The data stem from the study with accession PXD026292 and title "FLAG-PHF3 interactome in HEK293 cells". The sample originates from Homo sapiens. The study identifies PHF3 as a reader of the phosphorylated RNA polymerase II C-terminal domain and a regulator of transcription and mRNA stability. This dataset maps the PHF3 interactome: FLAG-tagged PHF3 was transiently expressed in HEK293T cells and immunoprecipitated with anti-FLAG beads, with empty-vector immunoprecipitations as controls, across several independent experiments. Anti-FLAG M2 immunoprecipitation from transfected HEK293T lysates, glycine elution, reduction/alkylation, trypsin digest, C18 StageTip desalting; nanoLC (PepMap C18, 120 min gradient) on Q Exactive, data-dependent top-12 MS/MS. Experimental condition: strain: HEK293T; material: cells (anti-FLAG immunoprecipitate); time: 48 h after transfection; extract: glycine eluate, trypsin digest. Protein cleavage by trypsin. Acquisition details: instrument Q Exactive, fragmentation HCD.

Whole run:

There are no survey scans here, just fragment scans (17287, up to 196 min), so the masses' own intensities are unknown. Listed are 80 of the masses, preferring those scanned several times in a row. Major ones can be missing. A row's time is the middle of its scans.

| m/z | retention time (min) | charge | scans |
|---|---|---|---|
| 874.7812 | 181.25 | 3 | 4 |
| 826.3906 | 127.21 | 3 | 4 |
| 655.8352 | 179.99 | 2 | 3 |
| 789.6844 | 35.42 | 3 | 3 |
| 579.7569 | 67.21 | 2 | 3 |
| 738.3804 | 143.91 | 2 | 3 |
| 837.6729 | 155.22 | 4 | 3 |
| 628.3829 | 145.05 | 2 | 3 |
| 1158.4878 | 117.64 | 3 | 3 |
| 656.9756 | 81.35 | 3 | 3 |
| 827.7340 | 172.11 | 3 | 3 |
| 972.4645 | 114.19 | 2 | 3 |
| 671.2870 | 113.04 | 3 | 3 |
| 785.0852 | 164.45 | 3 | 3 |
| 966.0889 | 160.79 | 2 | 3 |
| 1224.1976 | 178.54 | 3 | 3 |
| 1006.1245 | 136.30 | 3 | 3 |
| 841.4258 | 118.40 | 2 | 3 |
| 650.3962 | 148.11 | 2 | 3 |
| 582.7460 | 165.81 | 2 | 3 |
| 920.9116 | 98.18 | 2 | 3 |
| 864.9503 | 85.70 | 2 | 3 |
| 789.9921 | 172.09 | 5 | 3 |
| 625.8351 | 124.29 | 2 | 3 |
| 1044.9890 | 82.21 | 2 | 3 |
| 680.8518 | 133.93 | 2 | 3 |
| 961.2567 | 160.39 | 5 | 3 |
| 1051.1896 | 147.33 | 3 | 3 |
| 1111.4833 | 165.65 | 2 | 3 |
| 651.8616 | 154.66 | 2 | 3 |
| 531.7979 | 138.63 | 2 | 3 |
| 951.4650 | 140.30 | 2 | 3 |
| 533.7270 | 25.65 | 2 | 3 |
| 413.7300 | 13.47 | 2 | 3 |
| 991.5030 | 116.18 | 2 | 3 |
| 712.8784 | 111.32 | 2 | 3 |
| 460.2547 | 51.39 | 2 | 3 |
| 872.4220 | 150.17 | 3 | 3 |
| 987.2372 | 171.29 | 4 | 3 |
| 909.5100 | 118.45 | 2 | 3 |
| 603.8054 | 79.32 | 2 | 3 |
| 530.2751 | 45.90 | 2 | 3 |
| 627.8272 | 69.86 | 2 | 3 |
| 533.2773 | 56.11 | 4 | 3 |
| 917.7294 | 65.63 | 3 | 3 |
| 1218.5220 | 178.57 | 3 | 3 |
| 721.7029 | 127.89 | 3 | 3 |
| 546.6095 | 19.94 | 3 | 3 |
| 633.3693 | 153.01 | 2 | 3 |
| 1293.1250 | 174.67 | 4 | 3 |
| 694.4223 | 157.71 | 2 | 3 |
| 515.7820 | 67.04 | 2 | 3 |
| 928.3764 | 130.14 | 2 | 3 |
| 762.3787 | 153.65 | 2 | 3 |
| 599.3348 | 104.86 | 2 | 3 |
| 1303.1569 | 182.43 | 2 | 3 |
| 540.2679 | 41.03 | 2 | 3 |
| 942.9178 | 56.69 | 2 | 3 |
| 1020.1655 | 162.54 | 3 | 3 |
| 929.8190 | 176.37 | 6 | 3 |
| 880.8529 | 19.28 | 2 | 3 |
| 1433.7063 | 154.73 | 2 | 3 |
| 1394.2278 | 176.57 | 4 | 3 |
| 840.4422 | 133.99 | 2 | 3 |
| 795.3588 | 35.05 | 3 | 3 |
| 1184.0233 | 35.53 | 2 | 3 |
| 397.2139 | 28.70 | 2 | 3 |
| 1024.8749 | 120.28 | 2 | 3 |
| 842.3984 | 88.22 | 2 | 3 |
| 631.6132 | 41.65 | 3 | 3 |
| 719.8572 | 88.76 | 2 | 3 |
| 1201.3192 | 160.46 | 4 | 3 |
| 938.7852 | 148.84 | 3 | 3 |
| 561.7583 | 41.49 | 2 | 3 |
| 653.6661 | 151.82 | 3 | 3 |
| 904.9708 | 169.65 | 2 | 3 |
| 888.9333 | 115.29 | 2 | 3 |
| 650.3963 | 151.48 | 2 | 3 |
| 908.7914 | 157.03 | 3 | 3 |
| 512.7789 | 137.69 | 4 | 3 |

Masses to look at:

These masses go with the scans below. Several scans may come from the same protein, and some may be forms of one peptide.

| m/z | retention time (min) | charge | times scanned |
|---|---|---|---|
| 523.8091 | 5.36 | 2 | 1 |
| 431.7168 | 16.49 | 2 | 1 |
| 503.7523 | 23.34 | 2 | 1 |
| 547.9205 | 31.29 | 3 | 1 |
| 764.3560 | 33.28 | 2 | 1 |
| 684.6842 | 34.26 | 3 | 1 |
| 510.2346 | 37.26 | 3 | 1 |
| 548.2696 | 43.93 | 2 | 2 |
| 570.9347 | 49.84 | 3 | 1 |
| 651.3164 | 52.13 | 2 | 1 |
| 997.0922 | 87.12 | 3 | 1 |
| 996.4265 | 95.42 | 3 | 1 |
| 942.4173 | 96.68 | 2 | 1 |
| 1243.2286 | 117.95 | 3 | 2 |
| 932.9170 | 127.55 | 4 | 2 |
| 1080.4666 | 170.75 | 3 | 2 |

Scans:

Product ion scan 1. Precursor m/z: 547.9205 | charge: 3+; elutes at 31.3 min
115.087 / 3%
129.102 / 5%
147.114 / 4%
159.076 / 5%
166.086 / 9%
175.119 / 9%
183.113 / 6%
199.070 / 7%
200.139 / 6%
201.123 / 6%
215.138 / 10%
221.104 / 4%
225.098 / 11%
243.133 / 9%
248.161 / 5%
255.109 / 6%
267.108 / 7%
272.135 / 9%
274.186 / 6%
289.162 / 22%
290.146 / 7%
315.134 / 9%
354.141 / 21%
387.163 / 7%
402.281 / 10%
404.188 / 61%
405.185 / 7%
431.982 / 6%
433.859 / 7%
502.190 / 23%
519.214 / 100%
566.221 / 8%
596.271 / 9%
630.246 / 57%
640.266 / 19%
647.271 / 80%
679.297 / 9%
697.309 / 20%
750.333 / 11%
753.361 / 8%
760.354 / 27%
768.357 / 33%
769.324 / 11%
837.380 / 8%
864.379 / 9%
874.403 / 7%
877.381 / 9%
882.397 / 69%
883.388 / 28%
Fragment assignments:
y_2 +RN	289.162
y_3 +D	404.188
y_4 +D	519.214
y_5 +Q	647.271
y_6 +L	760.354
y_7 +N	874.403
b_2 +IE	243.133
b_5 +SHE	596.271
b_6 +T	697.309
b_7 +A	768.357
b_8 +N	882.397
y_2-NH3	272.135
y_3-NH3	387.163
y_4-NH3	502.190
y_5-NH3	630.246
y_5-H2O²⁺	315.134
b_6-H2O	679.297
b_7-H2O	750.333
b_8-H2O	864.379
a_2	215.138
internal-SH	225.098
internal-HE	267.108
internal-ESH	354.141
Peptide matches:
- IESHETANLQDDRN - confident, 99%

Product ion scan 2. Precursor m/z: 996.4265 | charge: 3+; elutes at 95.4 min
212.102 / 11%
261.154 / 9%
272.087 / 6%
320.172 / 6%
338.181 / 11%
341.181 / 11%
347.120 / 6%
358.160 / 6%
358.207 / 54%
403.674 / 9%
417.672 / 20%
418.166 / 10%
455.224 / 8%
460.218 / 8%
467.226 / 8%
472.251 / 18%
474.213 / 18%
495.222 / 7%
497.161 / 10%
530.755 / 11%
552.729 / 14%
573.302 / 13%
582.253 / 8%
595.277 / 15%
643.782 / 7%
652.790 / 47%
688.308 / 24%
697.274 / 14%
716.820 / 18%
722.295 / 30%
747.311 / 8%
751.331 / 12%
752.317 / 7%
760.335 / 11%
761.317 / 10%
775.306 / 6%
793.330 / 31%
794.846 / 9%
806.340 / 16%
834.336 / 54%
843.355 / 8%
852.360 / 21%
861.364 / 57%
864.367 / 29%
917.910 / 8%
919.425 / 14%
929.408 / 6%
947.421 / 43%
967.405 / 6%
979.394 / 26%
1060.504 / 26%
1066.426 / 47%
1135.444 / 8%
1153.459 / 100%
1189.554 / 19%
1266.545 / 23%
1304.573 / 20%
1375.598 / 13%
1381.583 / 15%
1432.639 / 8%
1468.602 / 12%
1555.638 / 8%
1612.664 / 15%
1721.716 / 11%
Fragment assignments:
y_2 +NK	261.154
y_3 +P	358.207
y_4 +N	472.251
y_5 +T	573.302
y_6 +C(+45.99)	722.295
y_7 +A	793.330
y_8 +A	864.367
y_9 +D	979.394
y_10 +S	1066.426
y_11 +S	1153.459
y_12 +I	1266.545
y_13 +D	1381.583
y_14 +S	1468.602
y_15 +S	1555.638
y_16 +G	1612.664
b_3 +LSH	338.181
b_4 +E	467.226
b_5 +D	582.253
b_6 +D	697.274
b_7 +H	834.336
b_7²⁺	417.672
b_8 +I	947.421
b_8²⁺	474.213
b_9 +L	1060.504
b_9²⁺	530.755
b_10 +E	1189.554
b_10²⁺	595.277
b_11 +D	1304.573
b_11²⁺	652.790
b_12 +A	1375.598
b_12²⁺	688.308
b_13 +G	1432.639
b_13²⁺	716.820
b_14²⁺ +S	760.335
b_16 +SD	1721.716
b_16²⁺	861.364
b_17²⁺ +I	917.910
y_3-NH3	341.181
y_4-NH3	455.224
y_11-H2O	1135.444
b_3-H2O	320.172
b_8-H2O	929.408
b_11-H2O²⁺	643.782
b_14-H2O²⁺	751.331
b_15-H2O²⁺	794.846
b_16-H2O²⁺	852.360
a_7	806.340
a_8	919.425
internal-NP	212.102
internal-GSSD	347.120
internal-LED	358.160
internal-HEDD	497.161
Peptide matches:
- LSHEDDHILEDAGSSDISSDAAC(+45.99)TNPNK - confident, 99%

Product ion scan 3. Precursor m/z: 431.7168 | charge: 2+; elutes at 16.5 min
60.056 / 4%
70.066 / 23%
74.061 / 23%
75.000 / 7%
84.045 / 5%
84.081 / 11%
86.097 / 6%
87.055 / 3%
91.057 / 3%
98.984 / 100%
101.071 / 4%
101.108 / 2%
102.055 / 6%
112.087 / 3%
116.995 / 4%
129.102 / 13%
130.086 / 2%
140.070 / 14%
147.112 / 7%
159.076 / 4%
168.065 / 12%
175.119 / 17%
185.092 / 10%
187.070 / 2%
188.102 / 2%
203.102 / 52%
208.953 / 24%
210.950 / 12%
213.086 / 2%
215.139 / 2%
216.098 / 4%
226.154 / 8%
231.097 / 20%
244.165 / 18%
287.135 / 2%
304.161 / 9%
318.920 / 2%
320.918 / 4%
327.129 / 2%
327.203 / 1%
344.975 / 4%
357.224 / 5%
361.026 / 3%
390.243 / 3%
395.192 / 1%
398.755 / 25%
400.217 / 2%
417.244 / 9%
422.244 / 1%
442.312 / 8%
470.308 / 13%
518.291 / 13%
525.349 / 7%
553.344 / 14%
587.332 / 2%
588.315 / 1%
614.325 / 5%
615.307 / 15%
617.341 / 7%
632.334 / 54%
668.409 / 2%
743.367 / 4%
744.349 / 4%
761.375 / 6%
Fragment assignments:
y_1 +R	175.119
y_2 +E	304.161
y_3 +L	417.244
y_4 +T	518.291
y_5 +N	632.334
y_6 +E	761.375
b_2 +TE	231.097
y_2-NH3	287.135
y_3-NH3	400.217
y_5-H2O	614.325
y_5-NH3	615.307
y_6-H2O	743.367
y_6-NH3	744.349
b_2-H2O	213.086
b_3-H2O	327.129
a_1	74.061
a_2	203.102
E-H2O immonium	84.045
L/I immonium	86.097
N immonium	87.055
E immonium	102.055
R-NH3 immonium	112.087
Peptide matches:
- TENTLER - confident, 99%

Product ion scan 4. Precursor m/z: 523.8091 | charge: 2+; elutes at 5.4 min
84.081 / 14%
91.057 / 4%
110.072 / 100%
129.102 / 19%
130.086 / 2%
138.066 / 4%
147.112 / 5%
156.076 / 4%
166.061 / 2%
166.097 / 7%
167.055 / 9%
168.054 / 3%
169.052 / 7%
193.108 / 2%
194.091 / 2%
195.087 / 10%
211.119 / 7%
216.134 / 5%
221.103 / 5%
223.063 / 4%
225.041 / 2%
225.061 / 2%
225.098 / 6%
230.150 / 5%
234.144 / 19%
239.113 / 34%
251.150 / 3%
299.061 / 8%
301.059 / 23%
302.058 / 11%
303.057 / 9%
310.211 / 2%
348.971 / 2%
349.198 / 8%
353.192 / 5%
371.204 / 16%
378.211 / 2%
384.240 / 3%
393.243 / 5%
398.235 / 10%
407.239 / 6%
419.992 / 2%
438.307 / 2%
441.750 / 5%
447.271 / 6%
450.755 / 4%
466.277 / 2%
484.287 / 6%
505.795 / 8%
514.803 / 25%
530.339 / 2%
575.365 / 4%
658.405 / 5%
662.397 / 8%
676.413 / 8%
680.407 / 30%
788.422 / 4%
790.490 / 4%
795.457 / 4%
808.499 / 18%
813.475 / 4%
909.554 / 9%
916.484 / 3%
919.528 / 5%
Fragment assignments:
y_1 +K	147.112
y_2 +S	234.144
y_3 +H	371.204
y_4 +I	484.287
y_6 +PV	680.407
y_7 +K	808.499
y_8 +T	909.554
b_2 +HT	239.113
b_6	676.413
b_7 +H	813.475
b_7²⁺	407.239
b_8²⁺ +S	450.755
y_1-H2O	129.102
y_1-NH3	130.086
y_2-H2O	216.134
y_3-H2O	353.192
y_4-H2O	466.277
y_6-H2O	662.397
y_7-H2O	790.490
b_2-H2O	221.103
b_3-H2O	349.198
b_6-H2O	658.405
b_7-H2O	795.457
b_7-H2O²⁺	398.235
b_8-H2O²⁺	441.750
a_2	211.119
precursor-H2O²⁺	514.803
internal-HS	225.098
internal-TK	230.150
internal-IH	251.150
internal-PVI	310.211
internal-KPVI	438.307
internal-PVIH	447.271
K-NH3 immonium	84.081
H immonium	110.072
Peptide matches:
- HTKPVIHSK - confident, 99%

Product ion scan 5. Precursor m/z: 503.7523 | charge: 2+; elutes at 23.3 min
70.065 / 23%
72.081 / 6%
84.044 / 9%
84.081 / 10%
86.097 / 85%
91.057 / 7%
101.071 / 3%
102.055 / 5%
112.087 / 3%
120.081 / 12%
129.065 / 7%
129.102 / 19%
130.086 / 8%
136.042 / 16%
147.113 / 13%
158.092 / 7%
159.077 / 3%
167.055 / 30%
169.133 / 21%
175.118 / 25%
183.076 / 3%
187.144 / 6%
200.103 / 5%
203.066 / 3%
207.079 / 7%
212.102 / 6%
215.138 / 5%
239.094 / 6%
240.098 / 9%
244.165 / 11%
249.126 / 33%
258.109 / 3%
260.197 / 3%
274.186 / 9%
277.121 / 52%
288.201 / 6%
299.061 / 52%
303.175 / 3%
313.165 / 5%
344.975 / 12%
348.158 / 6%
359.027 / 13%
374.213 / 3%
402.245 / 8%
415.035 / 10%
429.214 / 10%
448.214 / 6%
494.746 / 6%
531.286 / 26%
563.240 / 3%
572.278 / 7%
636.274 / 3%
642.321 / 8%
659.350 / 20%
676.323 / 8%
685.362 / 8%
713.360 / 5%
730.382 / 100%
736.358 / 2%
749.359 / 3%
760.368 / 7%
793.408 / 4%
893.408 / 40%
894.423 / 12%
Fragment assignments:
y_1 +R	175.118
y_2 +V	274.186
y_3 +Q	402.245
y_4 +E	531.286
y_5 +Q	659.350
y_6 +A	730.382
y_7 +M(+31.99)	893.408
b_2 +LM(+31.99)	277.121
b_3 +A	348.158
y_1-NH3	158.092
y_5-NH3	642.321
y_6-NH3	713.360
a_2	249.126
precursor-H2O²⁺	494.746
internal-AQ	200.103
internal-QE-H2O	240.098
internal-QE	258.109
V immonium	72.081
E-H2O immonium	84.044
L/I immonium	86.097
Q immonium	101.071
E immonium	102.055
R-NH3 immonium	112.087
Peptide matches:
- LM(+31.99)AQEQVR - fairly confident, 90%

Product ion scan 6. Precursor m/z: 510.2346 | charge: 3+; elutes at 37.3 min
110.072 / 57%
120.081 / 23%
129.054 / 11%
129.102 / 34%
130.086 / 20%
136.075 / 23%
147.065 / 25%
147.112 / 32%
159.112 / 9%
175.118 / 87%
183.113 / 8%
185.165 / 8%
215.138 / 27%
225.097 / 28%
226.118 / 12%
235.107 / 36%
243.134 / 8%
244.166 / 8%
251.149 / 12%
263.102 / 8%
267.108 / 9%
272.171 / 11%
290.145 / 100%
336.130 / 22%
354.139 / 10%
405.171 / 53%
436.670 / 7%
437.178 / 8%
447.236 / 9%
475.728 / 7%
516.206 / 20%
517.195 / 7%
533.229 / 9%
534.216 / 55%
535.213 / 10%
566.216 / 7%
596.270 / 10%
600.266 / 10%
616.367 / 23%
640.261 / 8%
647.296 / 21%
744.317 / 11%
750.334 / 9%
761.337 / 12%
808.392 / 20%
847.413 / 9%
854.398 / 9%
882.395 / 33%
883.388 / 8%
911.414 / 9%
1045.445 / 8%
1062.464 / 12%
Against scan 1, this peptide measures about 113.06 Da lighter. Recurring here: that scan's b_2, b_5 and b_8. Moved by the same mass: scan 1's y_5 to 534.216 (y_4 here), y_6 to 647.296 (y_5 here), y_7 to 761.337 (y_6 here).
Fragment assignments:
y_1 +R	175.118
y_2 +D	290.145
y_3 +D	405.171
y_4 +Q(+0.98)	534.216
y_5 +L	647.296
y_6 +N	761.337
y_9 +ETA	1062.464
y_10²⁺ +H	600.266
b_2 +IE	243.134
b_5 +SHE	596.270
b_8 +TAN	882.395
y_4-H2O	516.206
y_4-NH3	517.195
y_6-NH3	744.317
y_9-NH3	1045.445
b_7-H2O	750.334
a_2	215.138
a_8	854.398
internal-SH	225.097
internal-HE	267.108
internal-ESH-H2O	336.130
internal-ESH	354.139
H immonium	110.072
Peptide matches:
- IESHETANLQ(+0.98)DDR - confident, 98%

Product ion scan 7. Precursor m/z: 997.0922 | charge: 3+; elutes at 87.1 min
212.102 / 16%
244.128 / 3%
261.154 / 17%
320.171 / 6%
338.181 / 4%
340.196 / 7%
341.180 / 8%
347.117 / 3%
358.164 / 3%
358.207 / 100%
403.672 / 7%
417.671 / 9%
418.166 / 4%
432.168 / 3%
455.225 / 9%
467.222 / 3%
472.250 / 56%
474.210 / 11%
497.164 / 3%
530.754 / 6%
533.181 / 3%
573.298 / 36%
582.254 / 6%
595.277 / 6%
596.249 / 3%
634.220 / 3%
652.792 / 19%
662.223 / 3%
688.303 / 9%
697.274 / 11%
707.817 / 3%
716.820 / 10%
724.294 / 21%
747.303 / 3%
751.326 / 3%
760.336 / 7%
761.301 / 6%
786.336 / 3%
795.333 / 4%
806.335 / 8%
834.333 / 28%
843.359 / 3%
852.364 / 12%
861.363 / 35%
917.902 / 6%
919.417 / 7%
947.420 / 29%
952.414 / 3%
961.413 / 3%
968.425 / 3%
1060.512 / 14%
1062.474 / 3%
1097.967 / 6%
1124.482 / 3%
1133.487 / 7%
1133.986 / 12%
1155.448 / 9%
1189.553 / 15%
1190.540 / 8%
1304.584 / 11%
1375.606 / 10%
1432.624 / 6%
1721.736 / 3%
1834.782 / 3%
Against scan 2, the neutral mass is about 2.00 Da heavier. Shared peaks include scan 2's b_14²⁺, b_16, b_16²⁺, b_17²⁺, y_2, y_3, y_4 and y_5. Moved by the same mass: scan 2's y_6 to 724.294, y_7 to 795.333, y_11 to 1155.448.
Fragment assignments:
y_2 +NK	261.154
y_3 +P	358.207
y_4 +N	472.250
y_5 +T	573.298
y_6 +C(+47.98)	724.294
y_7 +A	795.333
y_11	1155.448
y_17²⁺	843.359
b_3 +LSH	338.181
b_4 +E	467.222
b_5 +D	582.254
b_6 +D	697.274
b_7 +H	834.333
b_7²⁺	417.671
b_8 +I	947.420
b_8²⁺	474.210
b_9 +L	1060.512
b_9²⁺	530.754
b_10 +E	1189.553
b_10²⁺	595.277
b_11 +D	1304.584
b_11²⁺	652.792
b_12 +A	1375.606
b_12²⁺	688.303
b_13 +G	1432.624
b_13²⁺	716.820
b_14²⁺ +S	760.336
b_16 +SD	1721.736
b_16²⁺	861.363
b_17 +I	1834.782
b_17²⁺	917.902
b_18²⁺ +S	961.413
b_21²⁺ +SDA	1097.967
b_22²⁺ +A	1133.487
y_2-NH3	244.128
y_3-H2O	340.196
y_3-NH3	341.180
y_4-NH3	455.225
b_3-H2O	320.171
b_13-H2O²⁺	707.817
b_14-H2O²⁺	751.326
b_16-H2O²⁺	852.364
b_18-H2O²⁺	952.414
b_22-H2O²⁺	1124.482
a_7	806.335
a_8	919.417
internal-NP	212.102
internal-GSSD	347.117
internal-HEDD	497.164
b_22²⁺+i	1133.986
Peptide matches:
- LSHEDDHILEDAGSSDISSDAAC(+47.98)TNPNK - fairly confident, 90%

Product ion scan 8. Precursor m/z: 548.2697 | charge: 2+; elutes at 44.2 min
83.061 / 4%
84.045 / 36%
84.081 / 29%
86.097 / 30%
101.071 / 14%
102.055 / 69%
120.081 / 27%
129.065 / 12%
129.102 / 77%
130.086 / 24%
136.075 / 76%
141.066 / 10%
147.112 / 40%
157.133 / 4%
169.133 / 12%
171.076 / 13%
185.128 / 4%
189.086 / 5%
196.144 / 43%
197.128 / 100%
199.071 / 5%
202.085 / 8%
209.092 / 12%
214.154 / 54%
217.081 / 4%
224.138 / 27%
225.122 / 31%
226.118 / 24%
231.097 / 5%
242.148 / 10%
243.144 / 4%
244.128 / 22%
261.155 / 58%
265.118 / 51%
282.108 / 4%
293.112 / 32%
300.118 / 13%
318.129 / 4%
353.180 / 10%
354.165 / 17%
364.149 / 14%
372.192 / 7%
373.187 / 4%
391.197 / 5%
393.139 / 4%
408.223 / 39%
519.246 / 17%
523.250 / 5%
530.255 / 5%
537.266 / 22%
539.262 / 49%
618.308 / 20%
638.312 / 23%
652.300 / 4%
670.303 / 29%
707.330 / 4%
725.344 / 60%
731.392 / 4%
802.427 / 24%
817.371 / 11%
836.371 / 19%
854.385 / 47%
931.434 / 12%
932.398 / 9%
Fragment assignments:
y_1 +K	147.112
y_2 +N	261.155
y_3 +F	408.223
y_4 +E	537.266
y_5 +T	638.312
y_6 +S	725.344
y_7 +E	854.385
b_2 +QL	242.148
y_1-H2O	129.102
y_1-NH3	130.086
y_2-H2O	243.144
y_2-NH3	244.128
y_3-NH3	391.197
y_6-H2O	707.330
y_7-H2O	836.371
b_2-H2O	224.138
b_2-NH3	225.122
b_3-H2O	353.180
b_3-NH3	354.165
b_6-H2O	670.303
b_7-H2O	817.371
b_8-NH3	932.398
a_1	101.071
a_2	214.154
precursor-H2O²⁺	539.262
internal-ST-H2O	171.076
internal-ST	189.086
internal-ES-H2O	199.071
internal-ES	217.081
internal-TE	231.097
internal-EST-H2O	300.118
internal-EST	318.129
E-H2O immonium	84.045
K-NH3 immonium	84.081
L/I immonium	86.097
E immonium	102.055
F immonium	120.081
Peptide matches:
- QLESTEFNK - confident, 99%

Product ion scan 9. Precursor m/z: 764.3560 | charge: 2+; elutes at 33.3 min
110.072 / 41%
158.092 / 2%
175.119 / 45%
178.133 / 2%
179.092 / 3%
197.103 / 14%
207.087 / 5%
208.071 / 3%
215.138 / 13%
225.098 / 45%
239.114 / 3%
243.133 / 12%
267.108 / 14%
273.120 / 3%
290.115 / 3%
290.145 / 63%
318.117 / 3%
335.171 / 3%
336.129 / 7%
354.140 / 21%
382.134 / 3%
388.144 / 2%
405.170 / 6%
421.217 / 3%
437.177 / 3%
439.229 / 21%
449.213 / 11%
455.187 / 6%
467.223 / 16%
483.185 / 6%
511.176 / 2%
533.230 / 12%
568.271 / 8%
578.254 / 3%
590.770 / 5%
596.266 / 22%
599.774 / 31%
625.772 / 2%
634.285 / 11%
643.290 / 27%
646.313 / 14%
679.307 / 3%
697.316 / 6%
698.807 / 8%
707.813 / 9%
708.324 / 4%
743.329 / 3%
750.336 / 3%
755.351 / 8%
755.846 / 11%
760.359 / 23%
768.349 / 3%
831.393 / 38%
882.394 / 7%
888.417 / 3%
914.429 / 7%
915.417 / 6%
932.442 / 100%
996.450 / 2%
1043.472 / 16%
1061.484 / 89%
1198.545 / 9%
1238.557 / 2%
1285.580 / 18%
Against scan 6, the neutral mass is about 0.98 Da lighter. The peaks in common include scan 6's b_2, b_5, b_8, y_1, y_2 and y_3. Moved by the same mass, divided by the ion's charge: that scan's y_4 to 533.230, y_5 to 646.313, y_6 to 760.359, y_9 to 1061.484, y_10²⁺ to 599.774.
Fragment assignments:
y_1 +R	175.119
y_2 +D	290.145
y_3 +D	405.170
y_4 +Q	533.230
y_5 +L	646.313
y_6 +N	760.359
y_7 +A	831.393
y_8 +T	932.442
y_9 +E	1061.484
y_10 +H	1198.545
y_10²⁺	599.774
y_11 +S	1285.580
y_11²⁺	643.290
y_12²⁺ +E	707.813
b_2 +IE	243.133
b_4 +SH	467.223
b_5 +E	596.266
b_6 +T	697.316
b_7 +A	768.349
b_8 +N	882.394
b_11 +LQD	1238.557
y_1-NH3	158.092
y_2-NH3	273.120
y_3-NH3	388.144
y_6-NH3	743.329
y_8-H2O	914.429
y_8-NH3	915.417
y_9-H2O	1043.472
y_10-H2O²⁺	590.770
y_11-H2O²⁺	634.285
y_12-H2O²⁺	698.807
b_4-H2O	449.213
b_5-H2O	578.254
b_6-H2O	679.307
b_7-H2O	750.336
a_2	215.138
a_4	439.229
a_5	568.271
precursor-H2O²⁺	755.351
precursor-NH3²⁺	755.846
internal-SH-CO	197.103
internal-SH-H2O	207.087
internal-SH	225.098
internal-HE-CO	239.114
internal-HE	267.108
internal-ESH-H2O	336.129
internal-ESH	354.140
internal-SHET	455.187
internal-ESHE	483.185
H immonium	110.072
Peptide matches:
- IESHETANLQDDR - confident, 99%

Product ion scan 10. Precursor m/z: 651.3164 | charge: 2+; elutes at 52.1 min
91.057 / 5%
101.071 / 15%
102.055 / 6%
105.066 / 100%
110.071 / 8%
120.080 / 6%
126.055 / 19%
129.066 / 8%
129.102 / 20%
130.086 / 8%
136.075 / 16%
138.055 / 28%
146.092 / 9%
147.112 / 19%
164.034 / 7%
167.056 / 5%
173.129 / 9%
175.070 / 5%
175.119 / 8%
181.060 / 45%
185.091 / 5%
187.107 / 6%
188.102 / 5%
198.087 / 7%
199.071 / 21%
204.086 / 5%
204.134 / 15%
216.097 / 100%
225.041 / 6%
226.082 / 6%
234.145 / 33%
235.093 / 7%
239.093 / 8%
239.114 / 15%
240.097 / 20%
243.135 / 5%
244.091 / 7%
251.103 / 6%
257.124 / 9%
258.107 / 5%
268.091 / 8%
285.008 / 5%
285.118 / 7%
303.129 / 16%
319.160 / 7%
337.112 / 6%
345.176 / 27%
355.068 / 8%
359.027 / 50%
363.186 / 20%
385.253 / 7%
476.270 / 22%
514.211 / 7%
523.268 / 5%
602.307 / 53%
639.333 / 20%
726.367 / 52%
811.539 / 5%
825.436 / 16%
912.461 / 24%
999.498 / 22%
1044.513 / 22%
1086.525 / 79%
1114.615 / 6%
Fragment assignments:
y_1 +K	147.112
y_2 +S	234.145
y_3 +E	363.186
y_4 +L	476.270
y_5 +Y	639.333
y_6 +S	726.367
y_7 +V	825.436
y_8 +S	912.461
y_9 +S	999.498
y_10 +S	1086.525
b_2 +SQ	216.097
b_3 +S	303.129
y_1-H2O	129.102
y_1-NH3	130.086
y_3-H2O	345.176
b_2-H2O	198.087
b_2-NH3	199.071
b_3-H2O	285.118
a_2	188.102
internal-SS	175.070
internal-SV	187.107
internal-LE	243.135
internal-SY	251.103
Q immonium	101.071
E immonium	102.055
Y immonium	136.075
Peptide matches:
- SQSSSVSYLESK - confident, 99%

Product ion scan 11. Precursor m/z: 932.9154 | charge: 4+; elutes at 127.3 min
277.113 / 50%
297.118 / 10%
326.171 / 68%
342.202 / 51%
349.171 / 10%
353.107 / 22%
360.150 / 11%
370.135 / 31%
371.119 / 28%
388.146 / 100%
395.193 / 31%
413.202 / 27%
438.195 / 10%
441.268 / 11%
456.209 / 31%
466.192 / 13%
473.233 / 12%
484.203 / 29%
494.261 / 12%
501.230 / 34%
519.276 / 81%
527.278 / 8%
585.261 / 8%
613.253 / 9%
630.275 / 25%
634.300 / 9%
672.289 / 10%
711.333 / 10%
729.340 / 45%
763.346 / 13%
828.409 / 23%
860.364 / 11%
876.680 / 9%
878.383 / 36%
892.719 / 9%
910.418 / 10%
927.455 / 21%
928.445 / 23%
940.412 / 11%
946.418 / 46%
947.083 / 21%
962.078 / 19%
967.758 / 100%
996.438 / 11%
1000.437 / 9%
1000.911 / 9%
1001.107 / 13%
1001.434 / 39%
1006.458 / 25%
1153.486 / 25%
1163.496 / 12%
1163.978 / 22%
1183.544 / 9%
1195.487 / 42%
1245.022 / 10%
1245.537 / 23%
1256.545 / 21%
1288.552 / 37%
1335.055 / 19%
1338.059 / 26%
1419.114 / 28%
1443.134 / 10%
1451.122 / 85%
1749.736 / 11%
Fragment assignments:
y_3 +DSK	349.171
y_5 +GL	519.276
y_6 +D	634.300
y_7 +E	763.346
y_8 +D	878.383
y_9 +K	1006.458
y_10 +M(+15.99)	1153.486
y_22²⁺	1195.487
y_23²⁺ +V	1245.022
y_24²⁺ +S	1288.552
y_25²⁺ +V	1338.059
y_27²⁺ +PE	1451.122
y_27³⁺	967.758
b_4	388.146
b_5 +I	501.230
b_6 +E	630.275
b_7 +V	729.340
b_8 +V	828.409
y_8-H2O	860.364
y_22-CH4SO²⁺	1163.496
y_24-CH4SO²⁺	1256.545
b_4-H2O	370.135
b_4-NH3	371.119
b_5-NH3	484.203
b_6-NH3	613.253
b_7-H2O	711.333
a_4	360.150
a_5	473.233
internal-VPE	326.171
internal-IEV	342.202
internal-PEVS	413.202
internal-IEVV	441.268
Peptide matches:
- N(+0.98)SGQIEVVPEVSVSSSHSSVSSC(+45.99)LEM(+15.99)KDEDGLDSK - tentative, 55%
- NSGQ(+0.98)IEVVPEVSVSSSHSSVSSC(+45.99)LEM(+15.99)KDEDGLDSK - doubtful, 30%
These differ only in where the modification sits.

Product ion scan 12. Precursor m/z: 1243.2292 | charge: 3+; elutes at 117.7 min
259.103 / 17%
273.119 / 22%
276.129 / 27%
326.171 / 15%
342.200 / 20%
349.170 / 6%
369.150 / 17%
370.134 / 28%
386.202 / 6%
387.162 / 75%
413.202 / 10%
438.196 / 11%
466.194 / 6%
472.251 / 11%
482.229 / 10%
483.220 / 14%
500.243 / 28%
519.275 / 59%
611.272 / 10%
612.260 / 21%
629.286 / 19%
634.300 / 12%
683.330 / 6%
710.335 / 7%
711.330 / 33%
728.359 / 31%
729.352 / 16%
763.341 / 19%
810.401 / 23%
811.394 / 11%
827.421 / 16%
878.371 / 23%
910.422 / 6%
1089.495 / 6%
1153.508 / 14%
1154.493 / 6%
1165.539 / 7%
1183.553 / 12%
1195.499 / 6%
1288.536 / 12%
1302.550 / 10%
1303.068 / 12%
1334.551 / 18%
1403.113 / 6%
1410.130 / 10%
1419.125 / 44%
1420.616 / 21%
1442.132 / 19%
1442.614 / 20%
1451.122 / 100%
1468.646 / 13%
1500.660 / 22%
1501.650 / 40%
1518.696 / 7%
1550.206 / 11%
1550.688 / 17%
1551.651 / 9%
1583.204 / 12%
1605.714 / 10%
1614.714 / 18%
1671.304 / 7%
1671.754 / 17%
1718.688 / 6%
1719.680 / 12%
Fragment assignments:
y_3 +DSK	349.170
y_5 +GL	519.275
y_6 +D	634.300
y_7 +E	763.341
y_8 +D	878.371
y_10 +M(+15.99)K	1153.508
y_15	1718.688
y_22²⁺	1195.499
y_24²⁺ +SV	1288.536
y_27²⁺ +PEV	1451.122
y_28²⁺ +V	1500.660
y_29²⁺ +V	1550.206
y_30²⁺ +E	1614.714
b_3 +NSG	259.103
b_4 +Q	387.162
b_5 +I	500.243
b_6 +E	629.286
b_7 +V	728.359
b_8 +V	827.421
y_27-CH4SO²⁺	1419.125
y_27-H2O²⁺	1442.132
y_27-NH3²⁺	1442.614
y_30-H2O²⁺	1605.714
b_4-H2O	369.150
b_4-NH3	370.134
b_5-H2O	482.229
b_5-NH3	483.220
b_6-H2O	611.272
b_6-NH3	612.260
b_7-H2O	710.335
b_7-NH3	711.330
b_8-NH3	810.401
a_5	472.251
internal-SGQ	273.119
internal-VPE	326.171
internal-IEV	342.200
internal-SGQI	386.202
internal-PEVS	413.202
y_15+i	1719.680
Peptide matches:
- NSGQIEVVPEVSVSSSHSSVSSC(+45.99)LEM(+15.99)KDEDGLDSK - fairly confident, 90%

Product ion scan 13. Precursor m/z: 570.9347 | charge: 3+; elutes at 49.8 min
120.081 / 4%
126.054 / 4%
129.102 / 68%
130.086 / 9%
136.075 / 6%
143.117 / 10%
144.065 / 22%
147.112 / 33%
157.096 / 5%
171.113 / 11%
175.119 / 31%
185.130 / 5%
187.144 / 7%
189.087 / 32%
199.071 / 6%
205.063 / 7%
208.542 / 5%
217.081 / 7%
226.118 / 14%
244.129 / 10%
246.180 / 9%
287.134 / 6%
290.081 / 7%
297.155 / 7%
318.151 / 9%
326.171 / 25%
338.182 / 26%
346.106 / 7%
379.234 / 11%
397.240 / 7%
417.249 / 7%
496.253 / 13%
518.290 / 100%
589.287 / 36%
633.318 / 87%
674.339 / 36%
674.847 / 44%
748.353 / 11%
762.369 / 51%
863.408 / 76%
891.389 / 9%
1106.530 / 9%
Compared with scan 3, the neutral mass is about 848.36 Da heavier. Shared peaks include scan 3's y_1, y_3 and y_4.
Fragment assignments:
y_1 +R	175.119
y_3 +LE	417.249
y_4 +T	518.290
y_5 +N(+0.98)	633.318
y_7 +TE	863.408
y_8²⁺ +K	496.253
y_9 +D	1106.530
y_10²⁺ +A	589.287
y_12²⁺ +GI	674.339
b_2 +DT	217.081
y_2-NH3	287.134
b_2-H2O	199.071
b_3-H2O	346.106
a_2	189.087
internal-GI-CO	143.117
internal-GI	171.113
internal-IA	185.130
internal-M(+15.99)G	205.063
internal-DK	244.129
Peptide matches:
- DTM(+15.99)GIADKTEN(+0.98)TLER - confident, 99%

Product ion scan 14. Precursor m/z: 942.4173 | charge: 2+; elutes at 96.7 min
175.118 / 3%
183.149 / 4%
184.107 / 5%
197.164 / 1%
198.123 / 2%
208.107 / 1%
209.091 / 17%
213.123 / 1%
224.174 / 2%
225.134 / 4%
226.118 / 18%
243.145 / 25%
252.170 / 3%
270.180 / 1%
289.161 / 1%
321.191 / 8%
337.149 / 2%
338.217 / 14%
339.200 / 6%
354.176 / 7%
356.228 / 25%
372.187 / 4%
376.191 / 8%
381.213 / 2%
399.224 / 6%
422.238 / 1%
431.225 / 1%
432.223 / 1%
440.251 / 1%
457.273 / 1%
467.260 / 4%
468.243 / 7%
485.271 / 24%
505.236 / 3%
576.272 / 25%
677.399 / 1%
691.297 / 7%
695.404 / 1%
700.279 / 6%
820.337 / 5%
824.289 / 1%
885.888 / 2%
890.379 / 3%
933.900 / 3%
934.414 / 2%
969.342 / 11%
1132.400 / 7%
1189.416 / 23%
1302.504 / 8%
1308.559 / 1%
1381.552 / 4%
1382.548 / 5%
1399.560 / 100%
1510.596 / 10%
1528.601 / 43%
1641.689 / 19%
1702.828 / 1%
Fragment assignments:
y_1 +R	175.118
y_2 +N	289.161
y_3 +S	376.191
y_4 +E	505.236
y_5 +A	576.272
y_6 +D	691.297
y_7 +E	820.337
y_8 +C(+45.99)	969.342
y_9 +Y	1132.400
y_10 +G	1189.416
y_11 +L	1302.504
y_12 +P	1399.560
y_12²⁺	700.279
y_13 +E	1528.601
y_14 +I	1641.689
b_2 +NK	243.145
b_3 +I	356.228
b_4 +E	485.271
b_6 +PL	695.404
b_11	1308.559
y_12-H2O	1381.552
y_12-NH3	1382.548
y_13-H2O	1510.596
b_2-H2O	225.134
b_2-NH3	226.118
b_3-H2O	338.217
b_3-NH3	339.200
b_4-H2O	467.260
b_4-NH3	468.243
b_6-H2O	677.399
a_4	457.273
precursor-NH3²⁺	933.900
internal-PLGY	431.225
Peptide matches:
- NKIEPLGYC(+45.99)EDAESNR - confident, 99%

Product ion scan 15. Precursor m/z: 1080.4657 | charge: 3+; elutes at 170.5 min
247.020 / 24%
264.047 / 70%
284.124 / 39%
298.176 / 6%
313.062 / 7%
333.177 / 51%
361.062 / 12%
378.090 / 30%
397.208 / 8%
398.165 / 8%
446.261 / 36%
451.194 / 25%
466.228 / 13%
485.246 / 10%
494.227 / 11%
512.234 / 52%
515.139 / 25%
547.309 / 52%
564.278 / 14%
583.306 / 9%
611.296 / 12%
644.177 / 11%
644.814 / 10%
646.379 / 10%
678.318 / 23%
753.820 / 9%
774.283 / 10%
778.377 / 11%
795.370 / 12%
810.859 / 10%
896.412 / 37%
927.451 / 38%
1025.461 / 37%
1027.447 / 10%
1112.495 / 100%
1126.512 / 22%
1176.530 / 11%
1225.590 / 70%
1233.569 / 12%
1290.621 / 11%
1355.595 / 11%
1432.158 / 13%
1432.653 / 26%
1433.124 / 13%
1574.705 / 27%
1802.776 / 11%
Fragment assignments:
y_3 +GEK	333.177
y_4 +I	446.261
y_5 +T	547.309
y_6 +V	646.379
y_7 +C(+45.99)	795.370
y_8 +T	896.412
y_9 +E	1025.461
y_10 +S	1112.495
y_11 +L	1225.590
y_14 +C(+45.99)SL	1574.705
y_20²⁺	1126.512
y_22²⁺ +DV	1233.569
b_2 +C(+45.99)N	264.047
b_3 +N	378.090
b_7	774.283
b_2-NH3	247.020
b_3-NH3	361.062
b_5-NH3	515.139
b_6-NH3	644.177
internal-PGE	284.124
internal-PGEI	397.208
internal-NPGE	398.165
internal-PSHE	451.194
internal-PGEID	512.234
internal-PSHEL	564.278
internal-PSHELN	678.318
Peptide matches:
- C(+45.99)NNPGEIDVPSHELNC(+45.99)SLLSETC(+45.99)VTIGEK - confident, 99%

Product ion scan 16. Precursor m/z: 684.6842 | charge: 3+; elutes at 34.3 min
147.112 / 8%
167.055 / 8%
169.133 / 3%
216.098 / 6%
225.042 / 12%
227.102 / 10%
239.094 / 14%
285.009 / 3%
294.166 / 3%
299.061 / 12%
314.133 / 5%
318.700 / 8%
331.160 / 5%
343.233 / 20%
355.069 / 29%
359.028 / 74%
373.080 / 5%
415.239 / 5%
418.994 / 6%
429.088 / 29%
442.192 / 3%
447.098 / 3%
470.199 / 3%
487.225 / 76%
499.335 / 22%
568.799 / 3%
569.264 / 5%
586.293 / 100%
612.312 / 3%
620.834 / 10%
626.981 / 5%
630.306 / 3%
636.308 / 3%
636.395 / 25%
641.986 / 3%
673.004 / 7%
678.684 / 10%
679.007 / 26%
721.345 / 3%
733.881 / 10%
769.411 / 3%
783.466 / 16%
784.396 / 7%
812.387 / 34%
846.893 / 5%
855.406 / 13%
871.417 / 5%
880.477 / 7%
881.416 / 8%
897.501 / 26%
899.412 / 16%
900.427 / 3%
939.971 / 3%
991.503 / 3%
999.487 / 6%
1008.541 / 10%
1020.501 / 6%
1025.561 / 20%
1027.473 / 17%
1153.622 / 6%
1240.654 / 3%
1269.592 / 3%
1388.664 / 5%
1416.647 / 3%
Fragment assignments:
y_1 +K	147.112
y_3 +PV	343.233
y_4 +R	499.335
y_5 +H	636.395
y_5²⁺	318.700
y_6 +F	783.466
y_7 +N	897.501
y_8 +Q	1025.561
y_9 +Q	1153.622
y_10 +S	1240.654
y_10²⁺	620.834
y_12²⁺ +PE	733.881
b_4	487.225
b_5 +V	586.293
b_7 +PE	812.387
b_8 +S	899.412
b_9 +Q	1027.473
b_11 +QN	1269.592
b_12 +F	1416.647
b_14²⁺ +HR	855.406
y_7-NH3	880.477
y_8-NH3	1008.541
y_9-NH3²⁺	568.799
y_10-NH3²⁺	612.312
b_4-NH3	470.199
b_5-NH3	569.264
b_8-H2O	881.416
b_14-NH3²⁺	846.893
a_7	784.396
a_9	999.487
precursor-H2O³⁺	678.684
precursor-NH3³⁺	679.007
internal-NT	216.098
internal-PE	227.102
internal-HR	294.166
internal-PES	314.133
internal-PESQ	442.192
Peptide matches:
- RNTDVPESQQNFHRPVK - confident, 99%

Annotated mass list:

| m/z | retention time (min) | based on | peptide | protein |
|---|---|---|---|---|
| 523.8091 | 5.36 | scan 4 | HTKPVIHSK | PHF3 |
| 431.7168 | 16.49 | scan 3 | TENTLER | PHF3 |
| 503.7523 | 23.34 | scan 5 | LM(+31.99)AQEQVR | PHF3 |
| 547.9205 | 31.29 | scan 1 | IESHETANLQDDRN | PHF3 |
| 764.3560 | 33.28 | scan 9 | IESHETANLQDDR | PHF3 |
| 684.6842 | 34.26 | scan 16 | RNTDVPESQQNFHRPVK | PHF3 |
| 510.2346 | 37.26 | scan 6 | IESHETANLQ(+0.98)DDR | PHF3 |
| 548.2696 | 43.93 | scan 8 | QLESTEFNK | PHF3 |
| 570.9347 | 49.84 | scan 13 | DTM(+15.99)GIADKTEN(+0.98)TLER | PHF3 |
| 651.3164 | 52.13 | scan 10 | SQSSSVSYLESK | PHF3 |
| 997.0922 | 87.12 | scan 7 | LSHEDDHILEDAGSSDISSDAAC(+47.98)TNPNK | PHF3 |
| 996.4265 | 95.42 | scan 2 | LSHEDDHILEDAGSSDISSDAAC(+45.99)TNPNK | PHF3 |
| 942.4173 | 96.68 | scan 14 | NKIEPLGYC(+45.99)EDAESNR | PHF3 |
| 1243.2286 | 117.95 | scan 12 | NSGQIEVVPEVSVSSSHSSVSSC(+45.99)LEM(+15.99)KDEDGLDSK | PHF3 |
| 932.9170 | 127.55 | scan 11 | N(+0.98)SGQIEVVPEVSVSSSHSSVSSC(+45.99)LEM(+15.99)KDEDGLDSK (site uncertain) | PHF3 |
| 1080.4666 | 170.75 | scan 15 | C(+45.99)NNPGEIDVPSHELNC(+45.99)SLLSETC(+45.99)VTIGEK | PHF3 |

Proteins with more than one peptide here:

- Scans 1, 2, 3, 4, 5, 6, 7, 8, 9, 10, 11, 12, 13, 14, 15 and 16: 13 peptides of PHD finger protein 3 (PHF3, Q92576). These scans cover residues 132-139, 203-237, 240-268, 328-355, 379-418, 459-484, 490-498 and 530-546 of its 2039 residues.